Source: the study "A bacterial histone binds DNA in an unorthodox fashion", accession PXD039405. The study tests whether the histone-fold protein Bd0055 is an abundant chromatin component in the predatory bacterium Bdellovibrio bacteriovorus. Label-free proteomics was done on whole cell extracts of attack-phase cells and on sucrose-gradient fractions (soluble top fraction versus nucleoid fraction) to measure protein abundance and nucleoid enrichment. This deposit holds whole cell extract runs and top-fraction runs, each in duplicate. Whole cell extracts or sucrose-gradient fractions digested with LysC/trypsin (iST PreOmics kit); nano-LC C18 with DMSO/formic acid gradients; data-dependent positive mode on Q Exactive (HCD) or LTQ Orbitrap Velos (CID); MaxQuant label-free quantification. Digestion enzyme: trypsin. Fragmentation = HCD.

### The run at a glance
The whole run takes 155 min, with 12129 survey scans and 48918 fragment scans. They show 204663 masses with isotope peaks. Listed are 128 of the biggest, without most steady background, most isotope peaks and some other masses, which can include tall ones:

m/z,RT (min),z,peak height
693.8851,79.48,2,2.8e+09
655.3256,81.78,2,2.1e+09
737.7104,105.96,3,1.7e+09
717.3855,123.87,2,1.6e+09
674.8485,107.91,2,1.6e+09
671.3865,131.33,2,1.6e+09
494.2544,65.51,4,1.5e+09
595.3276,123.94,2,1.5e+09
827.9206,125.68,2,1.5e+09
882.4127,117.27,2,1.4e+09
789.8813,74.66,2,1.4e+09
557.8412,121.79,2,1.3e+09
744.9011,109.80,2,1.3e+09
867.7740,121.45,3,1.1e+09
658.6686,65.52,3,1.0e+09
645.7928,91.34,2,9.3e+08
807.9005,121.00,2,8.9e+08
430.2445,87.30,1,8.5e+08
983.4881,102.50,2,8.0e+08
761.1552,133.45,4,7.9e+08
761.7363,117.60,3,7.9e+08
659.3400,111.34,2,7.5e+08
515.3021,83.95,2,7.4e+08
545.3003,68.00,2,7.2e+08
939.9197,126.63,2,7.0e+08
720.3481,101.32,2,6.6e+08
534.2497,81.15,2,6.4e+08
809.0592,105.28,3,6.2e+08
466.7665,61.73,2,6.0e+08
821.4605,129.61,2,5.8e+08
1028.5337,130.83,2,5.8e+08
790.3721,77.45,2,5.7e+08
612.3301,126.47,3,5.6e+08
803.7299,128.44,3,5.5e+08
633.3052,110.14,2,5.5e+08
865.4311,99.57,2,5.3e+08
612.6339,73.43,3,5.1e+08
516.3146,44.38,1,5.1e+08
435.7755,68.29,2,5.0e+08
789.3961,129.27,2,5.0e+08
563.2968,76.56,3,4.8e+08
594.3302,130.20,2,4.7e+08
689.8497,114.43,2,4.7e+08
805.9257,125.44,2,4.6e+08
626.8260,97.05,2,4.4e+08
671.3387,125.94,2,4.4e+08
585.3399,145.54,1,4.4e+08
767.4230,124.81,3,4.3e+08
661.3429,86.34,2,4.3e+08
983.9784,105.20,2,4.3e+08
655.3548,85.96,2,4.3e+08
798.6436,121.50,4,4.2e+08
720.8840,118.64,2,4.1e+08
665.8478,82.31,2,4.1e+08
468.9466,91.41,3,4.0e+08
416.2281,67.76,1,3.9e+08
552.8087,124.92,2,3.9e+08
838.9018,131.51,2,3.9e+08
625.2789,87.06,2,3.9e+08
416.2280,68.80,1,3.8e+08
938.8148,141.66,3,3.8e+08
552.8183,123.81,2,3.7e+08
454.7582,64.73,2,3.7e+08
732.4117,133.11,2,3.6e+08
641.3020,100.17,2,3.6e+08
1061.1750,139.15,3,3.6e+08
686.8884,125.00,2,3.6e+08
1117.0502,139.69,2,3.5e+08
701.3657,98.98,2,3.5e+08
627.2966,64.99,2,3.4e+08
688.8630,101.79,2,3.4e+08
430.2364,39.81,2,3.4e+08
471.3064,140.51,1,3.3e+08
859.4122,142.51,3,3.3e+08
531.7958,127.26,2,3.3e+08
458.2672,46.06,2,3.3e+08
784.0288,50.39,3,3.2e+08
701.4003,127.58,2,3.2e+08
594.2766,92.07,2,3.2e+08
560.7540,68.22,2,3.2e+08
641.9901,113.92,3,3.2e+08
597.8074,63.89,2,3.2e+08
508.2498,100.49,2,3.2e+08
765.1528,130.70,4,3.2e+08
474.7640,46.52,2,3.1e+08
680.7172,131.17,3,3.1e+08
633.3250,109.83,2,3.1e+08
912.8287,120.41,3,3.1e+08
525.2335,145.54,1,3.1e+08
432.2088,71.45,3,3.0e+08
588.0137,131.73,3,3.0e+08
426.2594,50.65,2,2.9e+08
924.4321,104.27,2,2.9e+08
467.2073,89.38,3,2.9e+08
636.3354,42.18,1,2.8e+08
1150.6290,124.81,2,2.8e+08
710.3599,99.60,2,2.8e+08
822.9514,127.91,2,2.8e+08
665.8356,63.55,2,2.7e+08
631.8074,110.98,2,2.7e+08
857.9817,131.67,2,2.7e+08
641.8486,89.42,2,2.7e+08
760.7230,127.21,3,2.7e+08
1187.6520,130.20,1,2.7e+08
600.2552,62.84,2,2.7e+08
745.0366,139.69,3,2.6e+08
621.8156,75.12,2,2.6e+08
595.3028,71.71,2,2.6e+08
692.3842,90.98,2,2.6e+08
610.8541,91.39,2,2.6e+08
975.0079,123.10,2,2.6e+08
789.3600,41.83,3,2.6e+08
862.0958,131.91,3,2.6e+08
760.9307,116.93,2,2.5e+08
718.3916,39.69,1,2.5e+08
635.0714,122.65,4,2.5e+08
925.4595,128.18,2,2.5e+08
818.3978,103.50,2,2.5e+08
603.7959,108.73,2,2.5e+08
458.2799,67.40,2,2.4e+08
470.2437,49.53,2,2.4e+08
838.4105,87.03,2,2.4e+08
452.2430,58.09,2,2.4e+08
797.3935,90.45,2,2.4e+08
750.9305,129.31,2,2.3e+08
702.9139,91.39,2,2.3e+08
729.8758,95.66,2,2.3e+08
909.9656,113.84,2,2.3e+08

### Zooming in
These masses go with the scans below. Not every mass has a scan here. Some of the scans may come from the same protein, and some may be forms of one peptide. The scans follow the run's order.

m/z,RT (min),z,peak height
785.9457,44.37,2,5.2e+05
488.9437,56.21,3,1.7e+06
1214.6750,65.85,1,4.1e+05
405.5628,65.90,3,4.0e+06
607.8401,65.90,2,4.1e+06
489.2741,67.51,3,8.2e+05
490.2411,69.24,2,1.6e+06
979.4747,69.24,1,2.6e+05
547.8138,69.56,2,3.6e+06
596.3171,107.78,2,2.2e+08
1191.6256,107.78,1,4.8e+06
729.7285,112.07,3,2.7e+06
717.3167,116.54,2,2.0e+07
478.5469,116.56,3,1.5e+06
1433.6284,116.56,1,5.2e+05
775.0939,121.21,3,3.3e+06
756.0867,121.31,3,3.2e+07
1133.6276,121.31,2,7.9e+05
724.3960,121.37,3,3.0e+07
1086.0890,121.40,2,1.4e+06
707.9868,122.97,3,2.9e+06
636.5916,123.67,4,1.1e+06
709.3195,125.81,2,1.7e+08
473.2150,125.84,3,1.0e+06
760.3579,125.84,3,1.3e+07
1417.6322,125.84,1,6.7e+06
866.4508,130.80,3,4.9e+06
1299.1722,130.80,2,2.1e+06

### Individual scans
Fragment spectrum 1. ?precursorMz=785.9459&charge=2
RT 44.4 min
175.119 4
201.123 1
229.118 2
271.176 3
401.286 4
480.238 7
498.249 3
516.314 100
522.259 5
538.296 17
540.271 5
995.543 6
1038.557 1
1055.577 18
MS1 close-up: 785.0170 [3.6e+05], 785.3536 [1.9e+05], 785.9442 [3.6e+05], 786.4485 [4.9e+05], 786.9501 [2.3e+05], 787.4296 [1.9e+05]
Candidates: unassigned

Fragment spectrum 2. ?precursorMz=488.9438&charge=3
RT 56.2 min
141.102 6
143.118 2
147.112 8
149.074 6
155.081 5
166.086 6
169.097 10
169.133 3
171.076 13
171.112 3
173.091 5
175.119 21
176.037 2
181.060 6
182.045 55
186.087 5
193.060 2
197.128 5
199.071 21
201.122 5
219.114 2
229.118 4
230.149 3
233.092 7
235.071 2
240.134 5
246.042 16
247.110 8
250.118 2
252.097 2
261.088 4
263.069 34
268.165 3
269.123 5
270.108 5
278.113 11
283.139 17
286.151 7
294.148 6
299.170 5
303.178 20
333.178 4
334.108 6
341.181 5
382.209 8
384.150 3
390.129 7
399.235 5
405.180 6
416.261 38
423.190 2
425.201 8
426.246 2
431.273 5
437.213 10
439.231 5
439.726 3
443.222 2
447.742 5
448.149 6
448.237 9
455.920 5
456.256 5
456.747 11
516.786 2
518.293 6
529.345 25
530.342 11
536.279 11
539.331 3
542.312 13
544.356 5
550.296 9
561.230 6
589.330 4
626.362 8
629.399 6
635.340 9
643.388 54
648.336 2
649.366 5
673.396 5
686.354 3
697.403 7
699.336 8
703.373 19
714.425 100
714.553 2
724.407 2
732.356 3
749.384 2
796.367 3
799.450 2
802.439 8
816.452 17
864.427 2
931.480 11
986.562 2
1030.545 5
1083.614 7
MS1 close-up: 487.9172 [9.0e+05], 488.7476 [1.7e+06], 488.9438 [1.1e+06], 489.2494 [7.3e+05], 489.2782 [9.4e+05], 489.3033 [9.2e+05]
Candidates: {"VPANPGILNAK(cam)ADK": 0.40}
From: Small ribosomal subunit protein bS1 (rpsA, Q6MP05), if the peptide is right
Peak annotations: y1 at 147.112 | a2 at 169.133 | b2 at 197.128 | b3 at 268.165 | y3 at 333.178 | b4 at 382.209 | y13+++ at 455.920 | y13+++ iso1 at 456.256 | y4 at 518.293 | b6 at 536.279 | y10++ at 542.312 | y5 at 589.330 | b7 at 649.366 | y6 at 703.373 | y7 at 816.452 | y9 at 986.562 | y10 at 1083.614

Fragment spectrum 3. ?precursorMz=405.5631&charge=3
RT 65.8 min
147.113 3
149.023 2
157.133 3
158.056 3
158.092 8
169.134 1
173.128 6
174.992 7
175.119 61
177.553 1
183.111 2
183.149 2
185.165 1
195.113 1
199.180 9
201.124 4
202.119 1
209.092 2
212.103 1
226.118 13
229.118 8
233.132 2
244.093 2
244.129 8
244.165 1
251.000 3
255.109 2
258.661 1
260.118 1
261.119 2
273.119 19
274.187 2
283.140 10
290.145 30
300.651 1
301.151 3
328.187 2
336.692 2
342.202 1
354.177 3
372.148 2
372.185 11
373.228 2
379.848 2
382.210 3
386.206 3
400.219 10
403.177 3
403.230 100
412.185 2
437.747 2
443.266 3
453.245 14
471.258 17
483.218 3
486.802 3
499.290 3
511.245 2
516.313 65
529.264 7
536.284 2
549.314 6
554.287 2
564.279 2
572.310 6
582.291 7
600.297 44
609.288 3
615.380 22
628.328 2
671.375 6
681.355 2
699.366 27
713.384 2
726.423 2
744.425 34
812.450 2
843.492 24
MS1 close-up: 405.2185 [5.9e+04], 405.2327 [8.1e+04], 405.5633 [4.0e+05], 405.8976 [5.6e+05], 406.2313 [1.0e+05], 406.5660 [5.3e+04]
Candidates: {"AGDKVEVLIDR": 0.99}
From: Small ribosomal subunit protein bS1 (rpsA, Q6MP05)
Peak annotations: y1-NH3 at 158.092 | y1 at 175.119 | internal VE-CO at 201.124 | y3++ at 202.119 | internal VE at 229.118 | b3 at 244.093 | internal DK at 244.129 | y4++ at 258.661 | y2-NH3 at 273.119 | y2 at 290.145 | b6++ at 300.651 | internal GDK at 301.151 | internal VEV at 328.187 | internal EVL at 342.202 | b4-H2O at 354.177 | b4 at 372.185 | y3-NH3 at 386.206 | internal GDKV at 400.219 | y3 at 403.230 | b5-H2O at 453.245 | b5 at 471.258 | y4-NH3 at 499.290 | y4 at 516.313 | b6-H2O at 582.291 | b6 at 600.297 | y5 at 615.380 | a7 at 671.375 | b7-H2O at 681.355 | b7 at 699.366 | y6 at 744.425 | b8 at 812.450 | y7 at 843.492

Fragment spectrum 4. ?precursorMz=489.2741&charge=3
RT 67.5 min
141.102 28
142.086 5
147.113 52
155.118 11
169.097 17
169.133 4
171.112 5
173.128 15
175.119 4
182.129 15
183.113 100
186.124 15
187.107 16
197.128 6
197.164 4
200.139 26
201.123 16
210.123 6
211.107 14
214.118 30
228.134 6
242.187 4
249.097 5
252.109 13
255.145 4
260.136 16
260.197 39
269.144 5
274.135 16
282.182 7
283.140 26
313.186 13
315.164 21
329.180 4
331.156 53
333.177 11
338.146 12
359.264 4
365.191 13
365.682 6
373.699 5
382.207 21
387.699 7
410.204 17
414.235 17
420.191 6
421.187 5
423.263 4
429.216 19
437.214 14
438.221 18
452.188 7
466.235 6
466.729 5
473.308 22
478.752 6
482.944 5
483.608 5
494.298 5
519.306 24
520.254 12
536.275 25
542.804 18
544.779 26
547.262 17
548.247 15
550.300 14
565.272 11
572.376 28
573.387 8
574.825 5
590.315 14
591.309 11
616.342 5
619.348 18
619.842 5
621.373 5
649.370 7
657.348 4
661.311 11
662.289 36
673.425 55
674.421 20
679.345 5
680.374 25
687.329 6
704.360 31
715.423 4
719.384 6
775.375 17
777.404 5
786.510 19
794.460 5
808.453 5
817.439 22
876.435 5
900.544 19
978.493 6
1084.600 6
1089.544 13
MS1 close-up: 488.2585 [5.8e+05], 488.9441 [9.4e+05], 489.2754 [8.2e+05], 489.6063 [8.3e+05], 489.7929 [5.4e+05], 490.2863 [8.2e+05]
Candidates: {"QVAEHNITVNVLK at M+1": 0.90}
From: 3-ketoacyl-acyl carrier protein reductase (fabG, Q6MQQ5)
Peak annotations: y1 at 147.113 | internal VA at 171.112 | internal TV-CO at 173.128 | internal TV-H2O at 183.113 | internal VN-CO at 186.124 | a2 at 200.139 | internal TV at 201.123 | b2-H2O at 210.123 | b2-NH3 at 211.107 | internal VN at 214.118 | b2 at 228.134 | y2-H2O at 242.187 | internal HN at 252.109 | y2 at 260.197 | b5-H2O++ at 274.135 | b5++ at 283.140 | internal VNV at 313.186 | internal TVN at 315.164 | internal NIT at 329.180 | b6-H2O++ at 331.156 | internal AEH at 338.146 | y3 at 359.264 | internal HNI at 365.191 | b7-H2O++ at 387.699 | b4-H2O at 410.204 | internal TVNV at 414.235 | internal VAEH at 437.214 | b8-H2O++ at 438.221 | internal AEHN at 452.188 | y4 at 473.308 | parent-H2O+++ at 482.944 | y9++ at 519.306 | b10-H2O++ at 544.779 | b5-H2O at 547.262 | b5-NH3 at 548.247 | b5 at 565.272 | y5 at 572.376 | y10-H2O++ at 574.825 | y11++ at 619.348 | b6-H2O at 661.311 | b6-NH3 at 662.289 | y6 at 673.425 | b7-NH3 at 775.375 | y7 at 786.510 | y8 at 900.544

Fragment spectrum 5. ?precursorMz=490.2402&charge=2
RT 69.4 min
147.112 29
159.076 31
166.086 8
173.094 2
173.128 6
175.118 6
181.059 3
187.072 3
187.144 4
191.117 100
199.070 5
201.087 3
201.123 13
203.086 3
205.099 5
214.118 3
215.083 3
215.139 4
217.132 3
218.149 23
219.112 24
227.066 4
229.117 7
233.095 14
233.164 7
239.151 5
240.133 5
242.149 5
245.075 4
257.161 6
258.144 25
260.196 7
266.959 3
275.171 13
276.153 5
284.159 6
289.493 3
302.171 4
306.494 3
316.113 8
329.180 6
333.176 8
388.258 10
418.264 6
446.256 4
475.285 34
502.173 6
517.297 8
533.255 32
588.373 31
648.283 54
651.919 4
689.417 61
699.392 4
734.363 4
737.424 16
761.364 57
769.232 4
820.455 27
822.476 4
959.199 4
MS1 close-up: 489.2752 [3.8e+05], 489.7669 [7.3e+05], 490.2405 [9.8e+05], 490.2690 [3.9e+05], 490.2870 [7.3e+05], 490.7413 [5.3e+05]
Candidates: {"AFLDAEDAK": 0.99}
From: Small ribosomal subunit protein bS1 (rpsA, Q6MP05)
Peak annotations: y1 at 147.112 | internal DA-CO at 159.076 | internal DA at 187.072 | a2 at 191.117 | internal AE at 201.087 | y2-NH3 at 201.123 | y2 at 218.149 | b2 at 219.112 | internal ED-H2O at 227.066 | internal LD at 229.117 | internal ED at 245.075 | internal DAE at 316.113 | y3 at 333.176 | y5 at 533.255 | y6 at 648.283 | y7 at 761.364

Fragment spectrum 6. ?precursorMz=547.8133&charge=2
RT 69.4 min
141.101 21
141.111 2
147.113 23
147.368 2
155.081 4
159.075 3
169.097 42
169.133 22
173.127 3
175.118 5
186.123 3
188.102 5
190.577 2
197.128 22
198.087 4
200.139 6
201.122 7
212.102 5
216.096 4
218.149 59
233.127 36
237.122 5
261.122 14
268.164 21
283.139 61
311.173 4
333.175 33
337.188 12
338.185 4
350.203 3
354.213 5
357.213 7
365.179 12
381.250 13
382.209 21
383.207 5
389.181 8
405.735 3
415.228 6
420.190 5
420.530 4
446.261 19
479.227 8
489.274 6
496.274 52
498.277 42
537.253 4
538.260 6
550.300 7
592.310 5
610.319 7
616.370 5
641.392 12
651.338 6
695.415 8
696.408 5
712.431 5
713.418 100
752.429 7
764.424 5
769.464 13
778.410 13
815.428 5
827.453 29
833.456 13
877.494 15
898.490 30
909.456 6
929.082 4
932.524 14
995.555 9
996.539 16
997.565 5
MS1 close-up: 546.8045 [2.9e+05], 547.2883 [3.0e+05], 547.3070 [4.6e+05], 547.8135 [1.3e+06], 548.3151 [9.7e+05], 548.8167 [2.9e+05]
Candidates: {"VPANPGILN(deam)AK": 0.99}
From: Small ribosomal subunit protein bS1 (rpsA, Q6MP05)
Peak annotations: internal PA-CO at 141.101 | y1 at 147.113 | internal PG at 155.081 | internal PA at 169.097 | a2 at 169.133 | b2 at 197.128 | y2-H2O at 200.139 | y2-NH3 at 201.122 | internal NP at 212.102 | y2 at 218.149 | b3 at 268.164 | internal PAN at 283.139 | y3 at 333.175 | a4 at 354.213 | y7++ at 357.213 | b4-NH3 at 365.179 | internal PGIL at 381.250 | b4 at 382.209 | y4 at 446.261 | internal PGILN(deam) at 496.274 | y10++ at 498.277 | internal PANPGI at 550.300 | y6 at 616.370 | y7 at 713.418 | y8 at 827.453 | y9 at 898.490 | y10 at 995.555

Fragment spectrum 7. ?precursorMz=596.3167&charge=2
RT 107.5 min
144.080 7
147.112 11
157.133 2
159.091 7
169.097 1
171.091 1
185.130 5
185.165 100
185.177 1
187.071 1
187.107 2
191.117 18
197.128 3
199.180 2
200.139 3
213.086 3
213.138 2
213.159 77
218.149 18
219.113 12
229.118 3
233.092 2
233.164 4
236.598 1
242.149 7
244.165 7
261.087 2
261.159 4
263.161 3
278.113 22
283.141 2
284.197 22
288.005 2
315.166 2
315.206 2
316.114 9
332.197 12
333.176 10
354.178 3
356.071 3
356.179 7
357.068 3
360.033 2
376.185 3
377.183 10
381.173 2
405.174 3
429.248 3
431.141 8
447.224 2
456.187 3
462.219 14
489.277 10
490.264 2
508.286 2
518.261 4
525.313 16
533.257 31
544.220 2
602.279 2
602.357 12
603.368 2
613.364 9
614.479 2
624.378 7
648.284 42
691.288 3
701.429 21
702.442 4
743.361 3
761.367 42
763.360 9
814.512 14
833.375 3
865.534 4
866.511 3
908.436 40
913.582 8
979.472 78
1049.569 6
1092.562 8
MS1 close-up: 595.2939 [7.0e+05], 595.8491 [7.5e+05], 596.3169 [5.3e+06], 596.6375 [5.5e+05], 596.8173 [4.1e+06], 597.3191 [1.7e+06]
Compared with scan 5, this peptide measures about 212.15 Da heavier. The peaks in common include scan 5's y1, y2, y3, y5, y6 and y7.
Candidates: {"VLAFLDAEDAK": 0.99}
From: Small ribosomal subunit protein bS1 (rpsA, Q6MP05)
Peak annotations: y1 at 147.112 | internal LA-CO at 157.133 | internal LA at 185.130 | a2 at 185.165 | internal DA at 187.071 | internal AF-CO at 191.117 | y2-H2O at 200.139 | b2 at 213.159 | y2 at 218.149 | internal AF at 219.113 | internal LD at 229.118 | internal FL-CO at 233.164 | internal FL at 261.159 | b3 at 284.197 | y3-H2O at 315.166 | internal DAE at 316.114 | internal LAF at 332.197 | y3 at 333.176 | internal FLD at 376.185 | internal DAED at 431.141 | internal AFLD at 447.224 | y4 at 462.219 | y5 at 533.257 | y6 at 648.284 | y7-H2O at 743.361 | y7 at 761.367 | y8 at 908.436 | y9 at 979.472 | y10 at 1092.562
Likely also present: YNVIVLSVAGR [z=2] - b2 at 278.113 | b3 at 377.183 | y5 at 489.277 | b4 at 490.264 | y7 at 701.429 | y8 at 814.512 | y9 at 913.582

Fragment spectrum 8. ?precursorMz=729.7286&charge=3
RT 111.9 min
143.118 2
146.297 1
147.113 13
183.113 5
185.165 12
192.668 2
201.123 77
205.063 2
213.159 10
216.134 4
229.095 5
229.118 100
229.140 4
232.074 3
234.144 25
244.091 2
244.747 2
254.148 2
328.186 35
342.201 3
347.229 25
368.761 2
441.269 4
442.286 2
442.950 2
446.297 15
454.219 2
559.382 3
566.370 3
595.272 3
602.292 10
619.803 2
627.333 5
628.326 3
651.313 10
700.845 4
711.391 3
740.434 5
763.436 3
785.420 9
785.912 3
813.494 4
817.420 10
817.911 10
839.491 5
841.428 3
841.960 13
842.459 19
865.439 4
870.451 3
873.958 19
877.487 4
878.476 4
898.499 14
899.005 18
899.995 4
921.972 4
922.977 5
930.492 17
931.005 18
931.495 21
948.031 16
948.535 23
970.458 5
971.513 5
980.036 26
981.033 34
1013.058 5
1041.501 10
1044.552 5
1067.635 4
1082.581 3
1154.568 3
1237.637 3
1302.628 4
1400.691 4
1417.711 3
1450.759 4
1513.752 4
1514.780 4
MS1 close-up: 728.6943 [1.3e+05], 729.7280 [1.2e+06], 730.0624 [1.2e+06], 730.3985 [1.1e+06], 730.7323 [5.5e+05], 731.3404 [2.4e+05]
Candidates: {"VEVLIDRIENENGM(ox)IVLSK": 0.99}
From: Small ribosomal subunit protein bS1 (rpsA, Q6MP05)
Peak annotations: y1 at 147.113 | internal VL-CO at 185.165 | a2 at 201.123 | internal GM(ox) at 205.063 | internal VL at 213.159 | y2-H2O at 216.134 | b2 at 229.118 | y2 at 234.144 | internal EN at 244.091 | b3 at 328.186 | internal EVL at 342.201 | y3 at 347.229 | b4 at 441.269 | y4 at 446.297 | y5 at 559.382 | y7 at 763.436 | y14++ at 817.420 | y15-CH4SO++ at 841.960 | y15-CH4SO++ iso1 at 842.459 | y15-NH3++ at 865.439 | y15++ at 873.958 | y8 at 877.487 | y16-CH4SO++ at 898.499 | y16-CH4SO++ iso1 at 899.005 | y16++ at 930.492 | y17-CH4SO++ at 948.031 | y17-CH4SO++ iso1 at 948.535 | y17-NH3++ at 971.513 | y17++ at 980.036 | y18++ at 1044.552

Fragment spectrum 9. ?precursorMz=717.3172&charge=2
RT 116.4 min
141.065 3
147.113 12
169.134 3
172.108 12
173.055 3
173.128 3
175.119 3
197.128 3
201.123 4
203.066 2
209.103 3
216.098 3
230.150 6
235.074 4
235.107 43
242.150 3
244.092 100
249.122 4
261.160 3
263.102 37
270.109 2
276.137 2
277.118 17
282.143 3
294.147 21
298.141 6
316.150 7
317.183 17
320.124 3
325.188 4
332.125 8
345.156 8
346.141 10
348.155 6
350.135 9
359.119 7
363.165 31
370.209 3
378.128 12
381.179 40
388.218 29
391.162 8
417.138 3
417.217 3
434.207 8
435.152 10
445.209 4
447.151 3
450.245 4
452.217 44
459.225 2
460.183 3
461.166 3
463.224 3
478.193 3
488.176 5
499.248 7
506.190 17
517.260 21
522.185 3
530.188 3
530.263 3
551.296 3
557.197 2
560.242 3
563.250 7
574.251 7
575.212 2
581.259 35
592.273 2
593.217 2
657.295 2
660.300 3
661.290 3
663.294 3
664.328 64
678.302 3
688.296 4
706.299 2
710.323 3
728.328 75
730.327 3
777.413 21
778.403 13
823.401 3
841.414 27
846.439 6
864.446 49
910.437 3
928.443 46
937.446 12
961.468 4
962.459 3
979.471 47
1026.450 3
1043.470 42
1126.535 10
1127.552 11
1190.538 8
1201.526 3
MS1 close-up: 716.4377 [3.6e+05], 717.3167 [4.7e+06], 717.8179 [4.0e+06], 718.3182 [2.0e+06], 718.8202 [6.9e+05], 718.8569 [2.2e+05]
Candidates: {"AGDFDSLFEASM(ox)K": 0.99}
From: Small ribosomal subunit protein bS1 (rpsA, Q6MP05)
Peak annotations: y1 at 147.113 | internal GD at 173.055 | internal SL-CO at 173.128 | internal SL at 201.123 | internal DS at 203.066 | a3 at 216.098 | y2-CH4SO at 230.150 | internal SM(ox) at 235.074 | internal DF-CO at 235.107 | b3 at 244.092 | internal LF at 261.160 | internal DF at 263.102 | y2-H2O at 276.137 | y2-NH3 at 277.118 | y2 at 294.147 | internal DSL-H2O at 298.141 | internal DSL at 316.150 | y3-CH4SO at 317.183 | internal GDF at 320.124 | internal FDS-H2O at 332.125 | internal FEA at 348.155 | internal FDS at 350.135 | y3-H2O at 363.165 | internal DFD at 378.128 | y3 at 381.179 | y4-CH4SO at 388.218 | b4 at 391.162 | y4-H2O at 434.207 | internal GDFD at 435.152 | y4 at 452.217 | a5 at 478.193 | b5-H2O at 488.176 | b5 at 506.190 | y5-CH4SO at 517.260 | y5-H2O at 563.250 | b6-H2O at 575.212 | y5 at 581.259 | b6 at 593.217 | y6-CH4SO at 664.328 | b7-H2O at 688.296 | b7 at 706.299 | y6-H2O at 710.323 | y6 at 728.328 | y7-CH4SO at 777.413 | y7-H2O at 823.401 | y7 at 841.414 | y8-CH4SO at 864.446 | y8-H2O at 910.437 | y8 at 928.443 | y9-CH4SO at 979.471 | y9-NH3 at 1026.450 | y9 at 1043.470 | y10-CH4SO at 1126.535 | y10 at 1190.538

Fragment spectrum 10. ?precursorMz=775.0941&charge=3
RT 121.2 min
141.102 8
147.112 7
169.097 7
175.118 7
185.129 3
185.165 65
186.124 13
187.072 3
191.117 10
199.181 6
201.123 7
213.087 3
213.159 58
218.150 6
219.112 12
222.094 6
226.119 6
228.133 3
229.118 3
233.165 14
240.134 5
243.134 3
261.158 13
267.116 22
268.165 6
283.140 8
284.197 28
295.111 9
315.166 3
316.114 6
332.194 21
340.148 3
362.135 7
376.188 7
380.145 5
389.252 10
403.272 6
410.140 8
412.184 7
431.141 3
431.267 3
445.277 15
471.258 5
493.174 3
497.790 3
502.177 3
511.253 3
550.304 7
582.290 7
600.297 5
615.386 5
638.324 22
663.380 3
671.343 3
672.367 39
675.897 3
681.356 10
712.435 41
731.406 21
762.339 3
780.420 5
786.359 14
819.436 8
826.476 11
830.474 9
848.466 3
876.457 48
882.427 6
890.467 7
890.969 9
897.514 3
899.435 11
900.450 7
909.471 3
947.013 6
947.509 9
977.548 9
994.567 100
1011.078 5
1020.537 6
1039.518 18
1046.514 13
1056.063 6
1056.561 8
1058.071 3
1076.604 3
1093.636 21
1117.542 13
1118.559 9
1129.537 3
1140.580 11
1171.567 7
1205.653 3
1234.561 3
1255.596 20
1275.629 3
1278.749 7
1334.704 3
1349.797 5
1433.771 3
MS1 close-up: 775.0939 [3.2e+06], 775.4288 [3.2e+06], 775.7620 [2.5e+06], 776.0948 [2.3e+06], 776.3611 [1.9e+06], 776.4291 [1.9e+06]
Relative to scan 7, the neutral mass is about 1131.64 Da heavier. Shared peaks include that scan's b2, b3, y1 and y2.
Candidates: {"VLAFLDAEDAK(cam)VPANPGILNAK": 0.90}
From: Small ribosomal subunit protein bS1 (rpsA, Q6MP05)
Peak annotations: internal PA-CO at 141.102 | y1 at 147.112 | internal PA at 169.097 | internal LA at 185.129 | a2 at 185.165 | internal DA at 187.072 | internal AF-CO at 191.117 | y2-NH3 at 201.123 | b2 at 213.159 | y2 at 218.150 | internal AF at 219.112 | internal LN at 228.133 | internal LD at 229.118 | internal FL-CO at 233.165 | internal FL at 261.158 | internal VPA at 268.165 | internal PAN at 283.140 | b3 at 284.197 | y3-NH3 at 315.166 | internal DAE at 316.114 | y3 at 332.194 | internal FLD at 376.188 | a4 at 403.272 | internal DAED at 431.141 | b4 at 431.267 | y4 at 445.277 | internal DAK(cam)V at 471.258 | y10++ at 497.790 | y6 at 615.386 | y7 at 712.435 | y8 at 826.476 | y17++ at 890.467 | y17++ iso1 at 890.969 | y9 at 897.514 | y18++ at 947.013 | y18++ iso1 at 947.509 | y10-NH3 at 977.548 | y10 at 994.567 | y19++ at 1020.537 | y20++ at 1056.063 | y20++ iso1 at 1056.561 | y11-NH3 at 1076.604 | y11 at 1093.636 | y12 at 1278.749 | y13 at 1349.797

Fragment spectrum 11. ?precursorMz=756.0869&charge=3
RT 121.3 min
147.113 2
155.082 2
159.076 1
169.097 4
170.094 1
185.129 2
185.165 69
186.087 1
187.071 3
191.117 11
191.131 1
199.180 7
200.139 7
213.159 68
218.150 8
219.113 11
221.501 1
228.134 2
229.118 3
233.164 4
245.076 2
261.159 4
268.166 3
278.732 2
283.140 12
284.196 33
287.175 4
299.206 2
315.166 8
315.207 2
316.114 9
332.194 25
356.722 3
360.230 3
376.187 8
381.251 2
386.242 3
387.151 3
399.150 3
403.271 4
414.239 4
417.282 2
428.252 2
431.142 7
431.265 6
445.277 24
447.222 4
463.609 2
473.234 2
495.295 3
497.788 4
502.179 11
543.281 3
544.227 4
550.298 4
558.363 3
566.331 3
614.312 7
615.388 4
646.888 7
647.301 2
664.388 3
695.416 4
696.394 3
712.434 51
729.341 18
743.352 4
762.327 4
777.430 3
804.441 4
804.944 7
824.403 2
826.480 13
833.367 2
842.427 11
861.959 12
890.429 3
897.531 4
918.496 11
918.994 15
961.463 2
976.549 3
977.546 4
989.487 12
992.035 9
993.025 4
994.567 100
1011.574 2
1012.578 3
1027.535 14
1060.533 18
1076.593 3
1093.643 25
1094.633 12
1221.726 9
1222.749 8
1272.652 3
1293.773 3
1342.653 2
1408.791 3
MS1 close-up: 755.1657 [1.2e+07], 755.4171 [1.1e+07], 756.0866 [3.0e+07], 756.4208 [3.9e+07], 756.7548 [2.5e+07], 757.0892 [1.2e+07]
Compared with scan 10, this peptide measures about 57.02 Da lighter. The peaks in common include that scan's y3, y4, y6, y7, y8, y10, y10++ and y11. Moved by the same mass, divided by the ion's charge: scan 10's y12 to 1221.726, y17++ to 861.959, y18++ to 918.496, y19++ to 992.035.
Candidates: {"VLAFLDAEDAKVPANPGILNAK": 0.99}
From: Small ribosomal subunit protein bS1 (rpsA, Q6MP05)
Peak annotations: y1 at 147.113 | internal PG at 155.082 | internal DA-CO at 159.076 | internal PA at 169.097 | internal LA at 185.129 | a2 at 185.165 | internal AN at 186.087 | internal DA at 187.071 | internal AF-CO at 191.117 | y2-H2O at 200.139 | b2 at 213.159 | y2 at 218.150 | internal AF at 219.113 | internal LN at 228.134 | internal LD at 229.118 | internal FL-CO at 233.164 | internal ED at 245.076 | internal FL at 261.159 | internal VPA at 268.166 | internal PAN at 283.140 | b3 at 284.196 | internal AKV at 299.206 | y3-NH3 at 315.166 | internal DAE at 316.114 | y3 at 332.194 | y7++ at 356.722 | internal FLD at 376.187 | internal PGIL at 381.251 | internal AEDA at 387.151 | a4 at 403.271 | y4-NH3 at 428.252 | internal DAED at 431.142 | b4 at 431.265 | y4 at 445.277 | internal AFLD at 447.222 | internal PGILN at 495.295 | y10++ at 497.788 | internal PANPGI at 550.298 | y5 at 558.363 | internal PGILNA at 566.331 | y6 at 615.388 | y13++ at 646.888 | y7-NH3 at 695.416 | y7 at 712.434 | y16++ at 804.441 | y16++ iso1 at 804.944 | y8 at 826.480 | y17++ at 861.959 | y18++ at 918.496 | y18++ iso1 at 918.994 | y10-NH3 at 977.546 | y19++ at 992.035 | y10 at 994.567 | y11 at 1093.643 | y12 at 1221.726

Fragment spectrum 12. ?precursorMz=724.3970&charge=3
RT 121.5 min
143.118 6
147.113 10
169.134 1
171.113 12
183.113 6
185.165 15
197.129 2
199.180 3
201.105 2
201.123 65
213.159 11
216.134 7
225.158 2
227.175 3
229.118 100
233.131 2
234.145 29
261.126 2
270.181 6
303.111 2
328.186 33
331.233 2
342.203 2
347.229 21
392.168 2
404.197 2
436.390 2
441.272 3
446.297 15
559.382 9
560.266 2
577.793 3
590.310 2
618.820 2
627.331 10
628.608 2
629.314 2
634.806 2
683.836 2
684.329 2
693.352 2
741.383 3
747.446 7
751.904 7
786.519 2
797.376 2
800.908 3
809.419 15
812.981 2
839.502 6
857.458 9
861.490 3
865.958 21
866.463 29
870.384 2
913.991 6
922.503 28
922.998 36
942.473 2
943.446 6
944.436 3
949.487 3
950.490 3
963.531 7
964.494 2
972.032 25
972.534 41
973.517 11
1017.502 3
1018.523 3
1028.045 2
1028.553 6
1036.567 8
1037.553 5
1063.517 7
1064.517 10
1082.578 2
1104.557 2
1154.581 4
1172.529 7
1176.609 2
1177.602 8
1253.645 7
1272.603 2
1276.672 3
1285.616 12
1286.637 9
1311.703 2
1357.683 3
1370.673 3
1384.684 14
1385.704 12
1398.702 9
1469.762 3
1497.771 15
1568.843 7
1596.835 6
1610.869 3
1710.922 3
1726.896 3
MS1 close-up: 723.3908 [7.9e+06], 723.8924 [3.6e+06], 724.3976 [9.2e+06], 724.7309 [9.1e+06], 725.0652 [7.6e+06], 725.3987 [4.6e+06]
Compared with scan 8, the neutral mass is about 15.99 Da lighter. Recurring here: scan 8's b2, b3, b4, y1, y2, y3, y4 and y5. Moved by the same mass, divided by the ion's charge: scan 8's y7 to 747.446, y8 to 861.490, y14++ to 809.419, y15++ to 865.958, y16++ to 922.503.
Candidates: {"VEVLIDRIENENGMIVLSK": 0.99}
From: Small ribosomal subunit protein bS1 (rpsA, Q6MP05)
Peak annotations: y1 at 147.113 | internal VL-CO at 185.165 | internal LI-CO at 199.180 | a2 at 201.123 | internal VL at 213.159 | y2-H2O at 216.134 | internal LI at 227.175 | b2 at 229.118 | y2 at 234.145 | internal NGM at 303.111 | b3 at 328.186 | internal EVL at 342.203 | y3 at 347.229 | b4 at 441.272 | y4 at 446.297 | y5 at 559.382 | b13++ at 741.383 | y7 at 747.446 | y13++ at 751.904 | y14-NH3++ at 800.908 | y14++ at 809.419 | y8 at 861.490 | y15++ at 865.958 | y15++ iso1 at 866.463 | y16-NH3++ at 913.991 | y16++ at 922.503 | y16++ iso1 at 922.998 | y17-NH3++ at 963.531 | y17++ at 972.032 | y17++ iso1 at 972.534 | y18-NH3++ at 1028.045 | y18++ at 1036.567

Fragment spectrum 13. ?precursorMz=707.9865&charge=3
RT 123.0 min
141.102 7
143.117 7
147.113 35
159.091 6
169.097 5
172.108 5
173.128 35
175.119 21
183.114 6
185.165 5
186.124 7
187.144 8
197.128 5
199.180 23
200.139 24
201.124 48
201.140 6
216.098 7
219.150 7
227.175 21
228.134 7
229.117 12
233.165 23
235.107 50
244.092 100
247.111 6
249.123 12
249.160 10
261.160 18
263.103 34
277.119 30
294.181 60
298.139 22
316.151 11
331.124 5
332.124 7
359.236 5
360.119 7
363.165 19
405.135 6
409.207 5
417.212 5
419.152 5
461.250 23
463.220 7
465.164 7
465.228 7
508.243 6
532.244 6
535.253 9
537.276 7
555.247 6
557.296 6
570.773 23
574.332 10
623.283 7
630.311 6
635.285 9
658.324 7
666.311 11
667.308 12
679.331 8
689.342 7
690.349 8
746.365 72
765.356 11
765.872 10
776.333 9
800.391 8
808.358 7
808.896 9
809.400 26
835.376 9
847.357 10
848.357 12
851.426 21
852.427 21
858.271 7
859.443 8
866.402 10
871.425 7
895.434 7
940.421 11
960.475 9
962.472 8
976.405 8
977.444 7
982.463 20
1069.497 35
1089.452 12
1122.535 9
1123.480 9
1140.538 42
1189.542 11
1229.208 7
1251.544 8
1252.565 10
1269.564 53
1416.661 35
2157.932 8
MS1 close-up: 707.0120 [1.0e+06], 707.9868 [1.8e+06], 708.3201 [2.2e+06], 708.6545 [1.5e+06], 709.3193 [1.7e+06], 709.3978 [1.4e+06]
Relative to scan 9, this peptide measures about 688.32 Da heavier. Shared peaks include that scan's b3 and y1. Shifted by that mass: scan 9's y2 to 982.463 (y7 here), y3 to 1069.497 (y8 here), y4 to 1140.538 (y9 here), y5 to 1269.564 (y10 here), y6 to 1416.661 (y11 here).
Candidates: {"AGDFDSLFEASMK(cam)EQDFK": 0.90}
From: Small ribosomal subunit protein bS1 (rpsA, Q6MP05)
Peak annotations: y1 at 147.113 | a3 at 216.098 | b3 at 244.092 | y2 at 294.181 | internal DSL-H2O at 298.139 | internal DSL at 316.151 | y3 at 409.207 | y6-H2O++ at 417.212 | internal FDSL at 463.220 | internal DFDS at 465.164 | y8++ at 535.253 | y4 at 537.276 | y9++ at 570.773 | y10++ at 635.285 | y5 at 666.311 | y12++ at 765.356 | y13++ at 808.896 | b8-H2O at 835.376 | b15-H2O++ at 848.357 | y6 at 851.426 | y6 iso1 at 852.427 | y14++ at 866.402 | y7 at 982.463 | y8 at 1069.497 | y9-H2O at 1122.535 | y9 at 1140.538 | y10-H2O at 1251.544 | y10-NH3 at 1252.565 | y10 at 1269.564 | y11 at 1416.661

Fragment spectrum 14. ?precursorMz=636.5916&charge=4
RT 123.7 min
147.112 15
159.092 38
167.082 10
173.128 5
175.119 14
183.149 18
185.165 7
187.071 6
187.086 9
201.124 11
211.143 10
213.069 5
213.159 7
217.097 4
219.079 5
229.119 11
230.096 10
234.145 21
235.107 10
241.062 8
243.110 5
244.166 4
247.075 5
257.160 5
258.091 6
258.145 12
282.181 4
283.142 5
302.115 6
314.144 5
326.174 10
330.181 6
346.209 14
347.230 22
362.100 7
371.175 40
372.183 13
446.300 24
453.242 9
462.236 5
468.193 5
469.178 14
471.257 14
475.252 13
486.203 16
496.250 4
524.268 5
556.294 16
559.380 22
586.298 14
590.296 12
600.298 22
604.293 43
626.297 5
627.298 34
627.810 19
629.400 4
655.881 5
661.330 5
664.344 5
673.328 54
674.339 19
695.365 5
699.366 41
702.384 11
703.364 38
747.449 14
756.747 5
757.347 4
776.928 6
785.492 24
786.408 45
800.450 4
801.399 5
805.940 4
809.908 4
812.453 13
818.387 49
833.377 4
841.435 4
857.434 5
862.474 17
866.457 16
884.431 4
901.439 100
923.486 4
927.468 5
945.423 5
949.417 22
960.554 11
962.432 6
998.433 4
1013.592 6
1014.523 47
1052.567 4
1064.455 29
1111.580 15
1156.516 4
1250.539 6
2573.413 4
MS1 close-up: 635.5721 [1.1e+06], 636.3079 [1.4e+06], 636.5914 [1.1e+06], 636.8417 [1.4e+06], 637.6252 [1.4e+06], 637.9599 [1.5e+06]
Relative to scan 12, the neutral mass is about 372.17 Da heavier. The peaks in common include scan 12's y1, y2, y3, y4, y5 and y7. Moved by the same mass, divided by the ion's charge: scan 12's b13++ to 927.468 (b17++ here).
Candidates: {"AGDKVEVLIDRIENEN(deam)GMIVLSK": 0.99}
From: Small ribosomal subunit protein bS1 (rpsA, Q6MP05)
Peak annotations: y1 at 147.112 | y2 at 234.145 | y3 at 347.230 | b4 at 372.183 | y4 at 446.300 | b5-H2O at 453.242 | b5 at 471.257 | y9++ at 496.250 | y5 at 559.380 | b6 at 600.298 | y12++ at 674.339 | b7 at 699.366 | y7 at 747.449 | b14++ at 776.928 | y14-NH3++ at 801.399 | y14++ at 809.908 | b8 at 812.453 | b15++ at 841.435 | y15-H2O++ at 857.434 | y8 at 862.474 | y15++ at 866.457 | b17++ at 927.468

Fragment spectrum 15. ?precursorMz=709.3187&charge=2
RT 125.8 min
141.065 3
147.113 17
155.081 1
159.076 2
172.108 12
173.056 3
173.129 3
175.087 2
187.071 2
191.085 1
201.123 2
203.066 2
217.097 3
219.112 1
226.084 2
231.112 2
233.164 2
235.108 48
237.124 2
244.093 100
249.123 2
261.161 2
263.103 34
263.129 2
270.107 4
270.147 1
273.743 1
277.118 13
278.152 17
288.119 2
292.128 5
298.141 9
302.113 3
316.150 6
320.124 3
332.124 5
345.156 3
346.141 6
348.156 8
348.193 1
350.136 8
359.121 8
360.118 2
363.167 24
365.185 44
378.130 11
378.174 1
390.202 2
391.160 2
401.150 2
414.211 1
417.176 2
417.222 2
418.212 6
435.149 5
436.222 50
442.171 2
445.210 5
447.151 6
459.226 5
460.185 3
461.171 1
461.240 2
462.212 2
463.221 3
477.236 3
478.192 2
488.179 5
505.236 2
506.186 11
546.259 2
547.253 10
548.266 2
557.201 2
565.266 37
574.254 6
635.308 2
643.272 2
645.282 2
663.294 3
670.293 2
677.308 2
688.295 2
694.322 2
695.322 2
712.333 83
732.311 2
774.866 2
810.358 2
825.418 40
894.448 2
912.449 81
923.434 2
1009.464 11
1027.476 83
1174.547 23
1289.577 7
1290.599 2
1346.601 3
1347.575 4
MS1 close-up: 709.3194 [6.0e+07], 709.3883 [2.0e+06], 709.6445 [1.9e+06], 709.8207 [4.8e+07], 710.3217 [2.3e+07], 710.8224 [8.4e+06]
Against scan 9, this peptide measures about 16.00 Da lighter. The peaks in common include scan 9's b3, b4, b5 and y1. Moved by the same mass: scan 9's y2 to 278.152, y3 to 365.185, y4 to 436.222, y5 to 565.266, y6 to 712.333.
Candidates: {"AGDFDSLFEASMK": 0.99}
From: Small ribosomal subunit protein bS1 (rpsA, Q6MP05)
Peak annotations: internal AS-H2O at 141.065 | y1 at 147.113 | internal AS at 159.076 | internal GD at 173.056 | internal SL-CO at 173.129 | internal SL at 201.123 | internal DS at 203.066 | b3-H2O at 226.084 | internal LF-CO at 233.164 | internal DF-CO at 235.108 | b3 at 244.093 | internal FE-CO at 249.123 | internal LF at 261.161 | internal DF at 263.103 | internal EAS-H2O at 270.107 | internal FE at 277.118 | y2 at 278.152 | internal EAS at 288.119 | internal DSL-H2O at 298.141 | internal DSL at 316.150 | internal GDF at 320.124 | internal FDS-H2O at 332.124 | y3-NH3 at 348.156 | internal SLF at 348.193 | internal FDS at 350.136 | a4 at 363.167 | y3 at 365.185 | internal DFD at 378.130 | internal LFE at 390.202 | b4 at 391.160 | y4-H2O at 418.212 | internal GDFD at 435.149 | y4 at 436.222 | internal LFEA at 461.240 | internal FDSL at 463.221 | internal SLFE at 477.236 | a5 at 478.192 | b5-H2O at 488.179 | y9-H2O++ at 505.236 | b5 at 506.186 | y5-H2O at 547.253 | y5 at 565.266 | b7-H2O at 688.295 | y6-H2O at 694.322 | y6 at 712.333 | y7 at 825.418 | y8 at 912.449 | y9-H2O at 1009.464 | y9 at 1027.476 | y10 at 1174.547 | y11 at 1289.577 | y12 at 1346.601

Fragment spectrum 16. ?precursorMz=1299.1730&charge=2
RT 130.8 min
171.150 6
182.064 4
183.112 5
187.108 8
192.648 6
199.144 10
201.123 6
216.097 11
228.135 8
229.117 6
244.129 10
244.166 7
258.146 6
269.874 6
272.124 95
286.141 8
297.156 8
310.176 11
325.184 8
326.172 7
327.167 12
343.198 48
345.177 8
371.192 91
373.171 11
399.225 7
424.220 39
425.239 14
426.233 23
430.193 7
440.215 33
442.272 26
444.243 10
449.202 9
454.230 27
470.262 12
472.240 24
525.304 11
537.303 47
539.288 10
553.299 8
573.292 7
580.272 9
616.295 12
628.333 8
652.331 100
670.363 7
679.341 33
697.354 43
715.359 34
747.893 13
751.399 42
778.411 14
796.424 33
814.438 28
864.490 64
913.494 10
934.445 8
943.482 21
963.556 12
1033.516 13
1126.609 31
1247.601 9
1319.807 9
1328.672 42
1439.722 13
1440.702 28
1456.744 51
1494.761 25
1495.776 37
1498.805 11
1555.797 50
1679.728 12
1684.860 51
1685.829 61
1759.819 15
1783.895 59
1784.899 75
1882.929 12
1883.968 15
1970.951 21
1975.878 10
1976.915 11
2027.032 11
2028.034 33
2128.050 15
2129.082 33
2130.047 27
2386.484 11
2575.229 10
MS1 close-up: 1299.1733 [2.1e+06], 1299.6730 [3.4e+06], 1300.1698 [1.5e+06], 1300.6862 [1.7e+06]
Candidates: {"VGDVVTGSVVEVQSDYVLVDINYK": 0.99}
From: Small ribosomal subunit protein bS1 (rpsA, Q6MP05)
Peak annotations: internal VV-CO at 171.150 | internal VT-H2O at 183.112 | internal SV at 187.108 | internal VV at 199.144 | internal VT at 201.123 | internal QS at 216.097 | internal VQ at 228.135 | internal VE at 229.117 | a3 at 244.129 | internal VTG at 258.146 | b3 at 272.124 | y2 at 310.176 | a4 at 343.198 | internal VTGS at 345.177 | b4 at 371.192 | y3 at 424.220 | internal VQSD at 430.193 | b5 at 470.262 | y4 at 537.303 | b6-H2O at 553.299 | b7 at 628.333 | y5 at 652.331 | b8-H2O at 697.354 | b8 at 715.359 | y6 at 751.399 | y13++ at 778.411 | b9-H2O at 796.424 | b9 at 814.438 | y7 at 864.490 | b10 at 913.494 | y8 at 963.556 | y9 at 1126.609 | y11 at 1328.672 | y12-NH3 at 1439.722 | y12 at 1456.744 | y13 at 1555.797 | y14 at 1684.860 | y15 at 1783.895 | y15 iso1 at 1784.899 | y18 at 2027.032 | y19 at 2128.050

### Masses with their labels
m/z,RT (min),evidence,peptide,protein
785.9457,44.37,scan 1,not assigned,-
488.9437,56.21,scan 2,VPANPGILNAK(cam)ADK (only a guess),"rpsA, if the peptide is right"
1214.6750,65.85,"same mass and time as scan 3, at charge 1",AGDKVEVLIDR,rpsA
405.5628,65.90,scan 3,AGDKVEVLIDR,rpsA
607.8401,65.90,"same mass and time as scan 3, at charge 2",AGDKVEVLIDR,rpsA
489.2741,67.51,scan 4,QVAEHNITVNVLK at M+1,fabG
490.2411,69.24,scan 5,AFLDAEDAK,rpsA
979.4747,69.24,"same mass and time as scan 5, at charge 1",AFLDAEDAK,rpsA
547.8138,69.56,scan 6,VPANPGILN(deam)AK,rpsA
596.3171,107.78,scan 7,VLAFLDAEDAK,rpsA
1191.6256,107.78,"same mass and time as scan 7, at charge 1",VLAFLDAEDAK,rpsA
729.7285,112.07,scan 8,VEVLIDRIENENGM(ox)IVLSK,rpsA
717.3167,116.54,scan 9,AGDFDSLFEASM(ox)K,rpsA
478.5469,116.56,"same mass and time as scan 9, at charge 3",AGDFDSLFEASM(ox)K,rpsA
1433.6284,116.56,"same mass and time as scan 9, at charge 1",AGDFDSLFEASM(ox)K,rpsA
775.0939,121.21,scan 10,VLAFLDAEDAK(cam)VPANPGILNAK,rpsA
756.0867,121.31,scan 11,VLAFLDAEDAKVPANPGILNAK,rpsA
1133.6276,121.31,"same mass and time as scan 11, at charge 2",VLAFLDAEDAKVPANPGILNAK,rpsA
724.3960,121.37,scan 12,VEVLIDRIENENGMIVLSK,rpsA
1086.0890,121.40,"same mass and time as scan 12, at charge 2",VEVLIDRIENENGMIVLSK,rpsA
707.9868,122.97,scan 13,AGDFDSLFEASMK(cam)EQDFK,rpsA
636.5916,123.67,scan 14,AGDKVEVLIDRIENEN(deam)GMIVLSK,rpsA
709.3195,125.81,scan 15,AGDFDSLFEASMK,rpsA
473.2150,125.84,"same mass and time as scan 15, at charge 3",AGDFDSLFEASMK,rpsA
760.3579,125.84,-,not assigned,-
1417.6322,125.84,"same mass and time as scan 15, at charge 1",AGDFDSLFEASMK,rpsA
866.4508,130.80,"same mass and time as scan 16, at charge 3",VGDVVTGSVVEVQSDYVLVDINYK,rpsA
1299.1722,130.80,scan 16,VGDVVTGSVVEVQSDYVLVDINYK,rpsA

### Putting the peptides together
- Scans 3, 5, 6, 7, 8, 9, 10, 11, 12, 13, 14, 15 and 16: 10 peptides of Small ribosomal subunit protein bS1 (rpsA, Q6MP05). These scans cover residues 11-32, 36-77 and 98-120 of its 595 residues. Scan 2 may belong here too.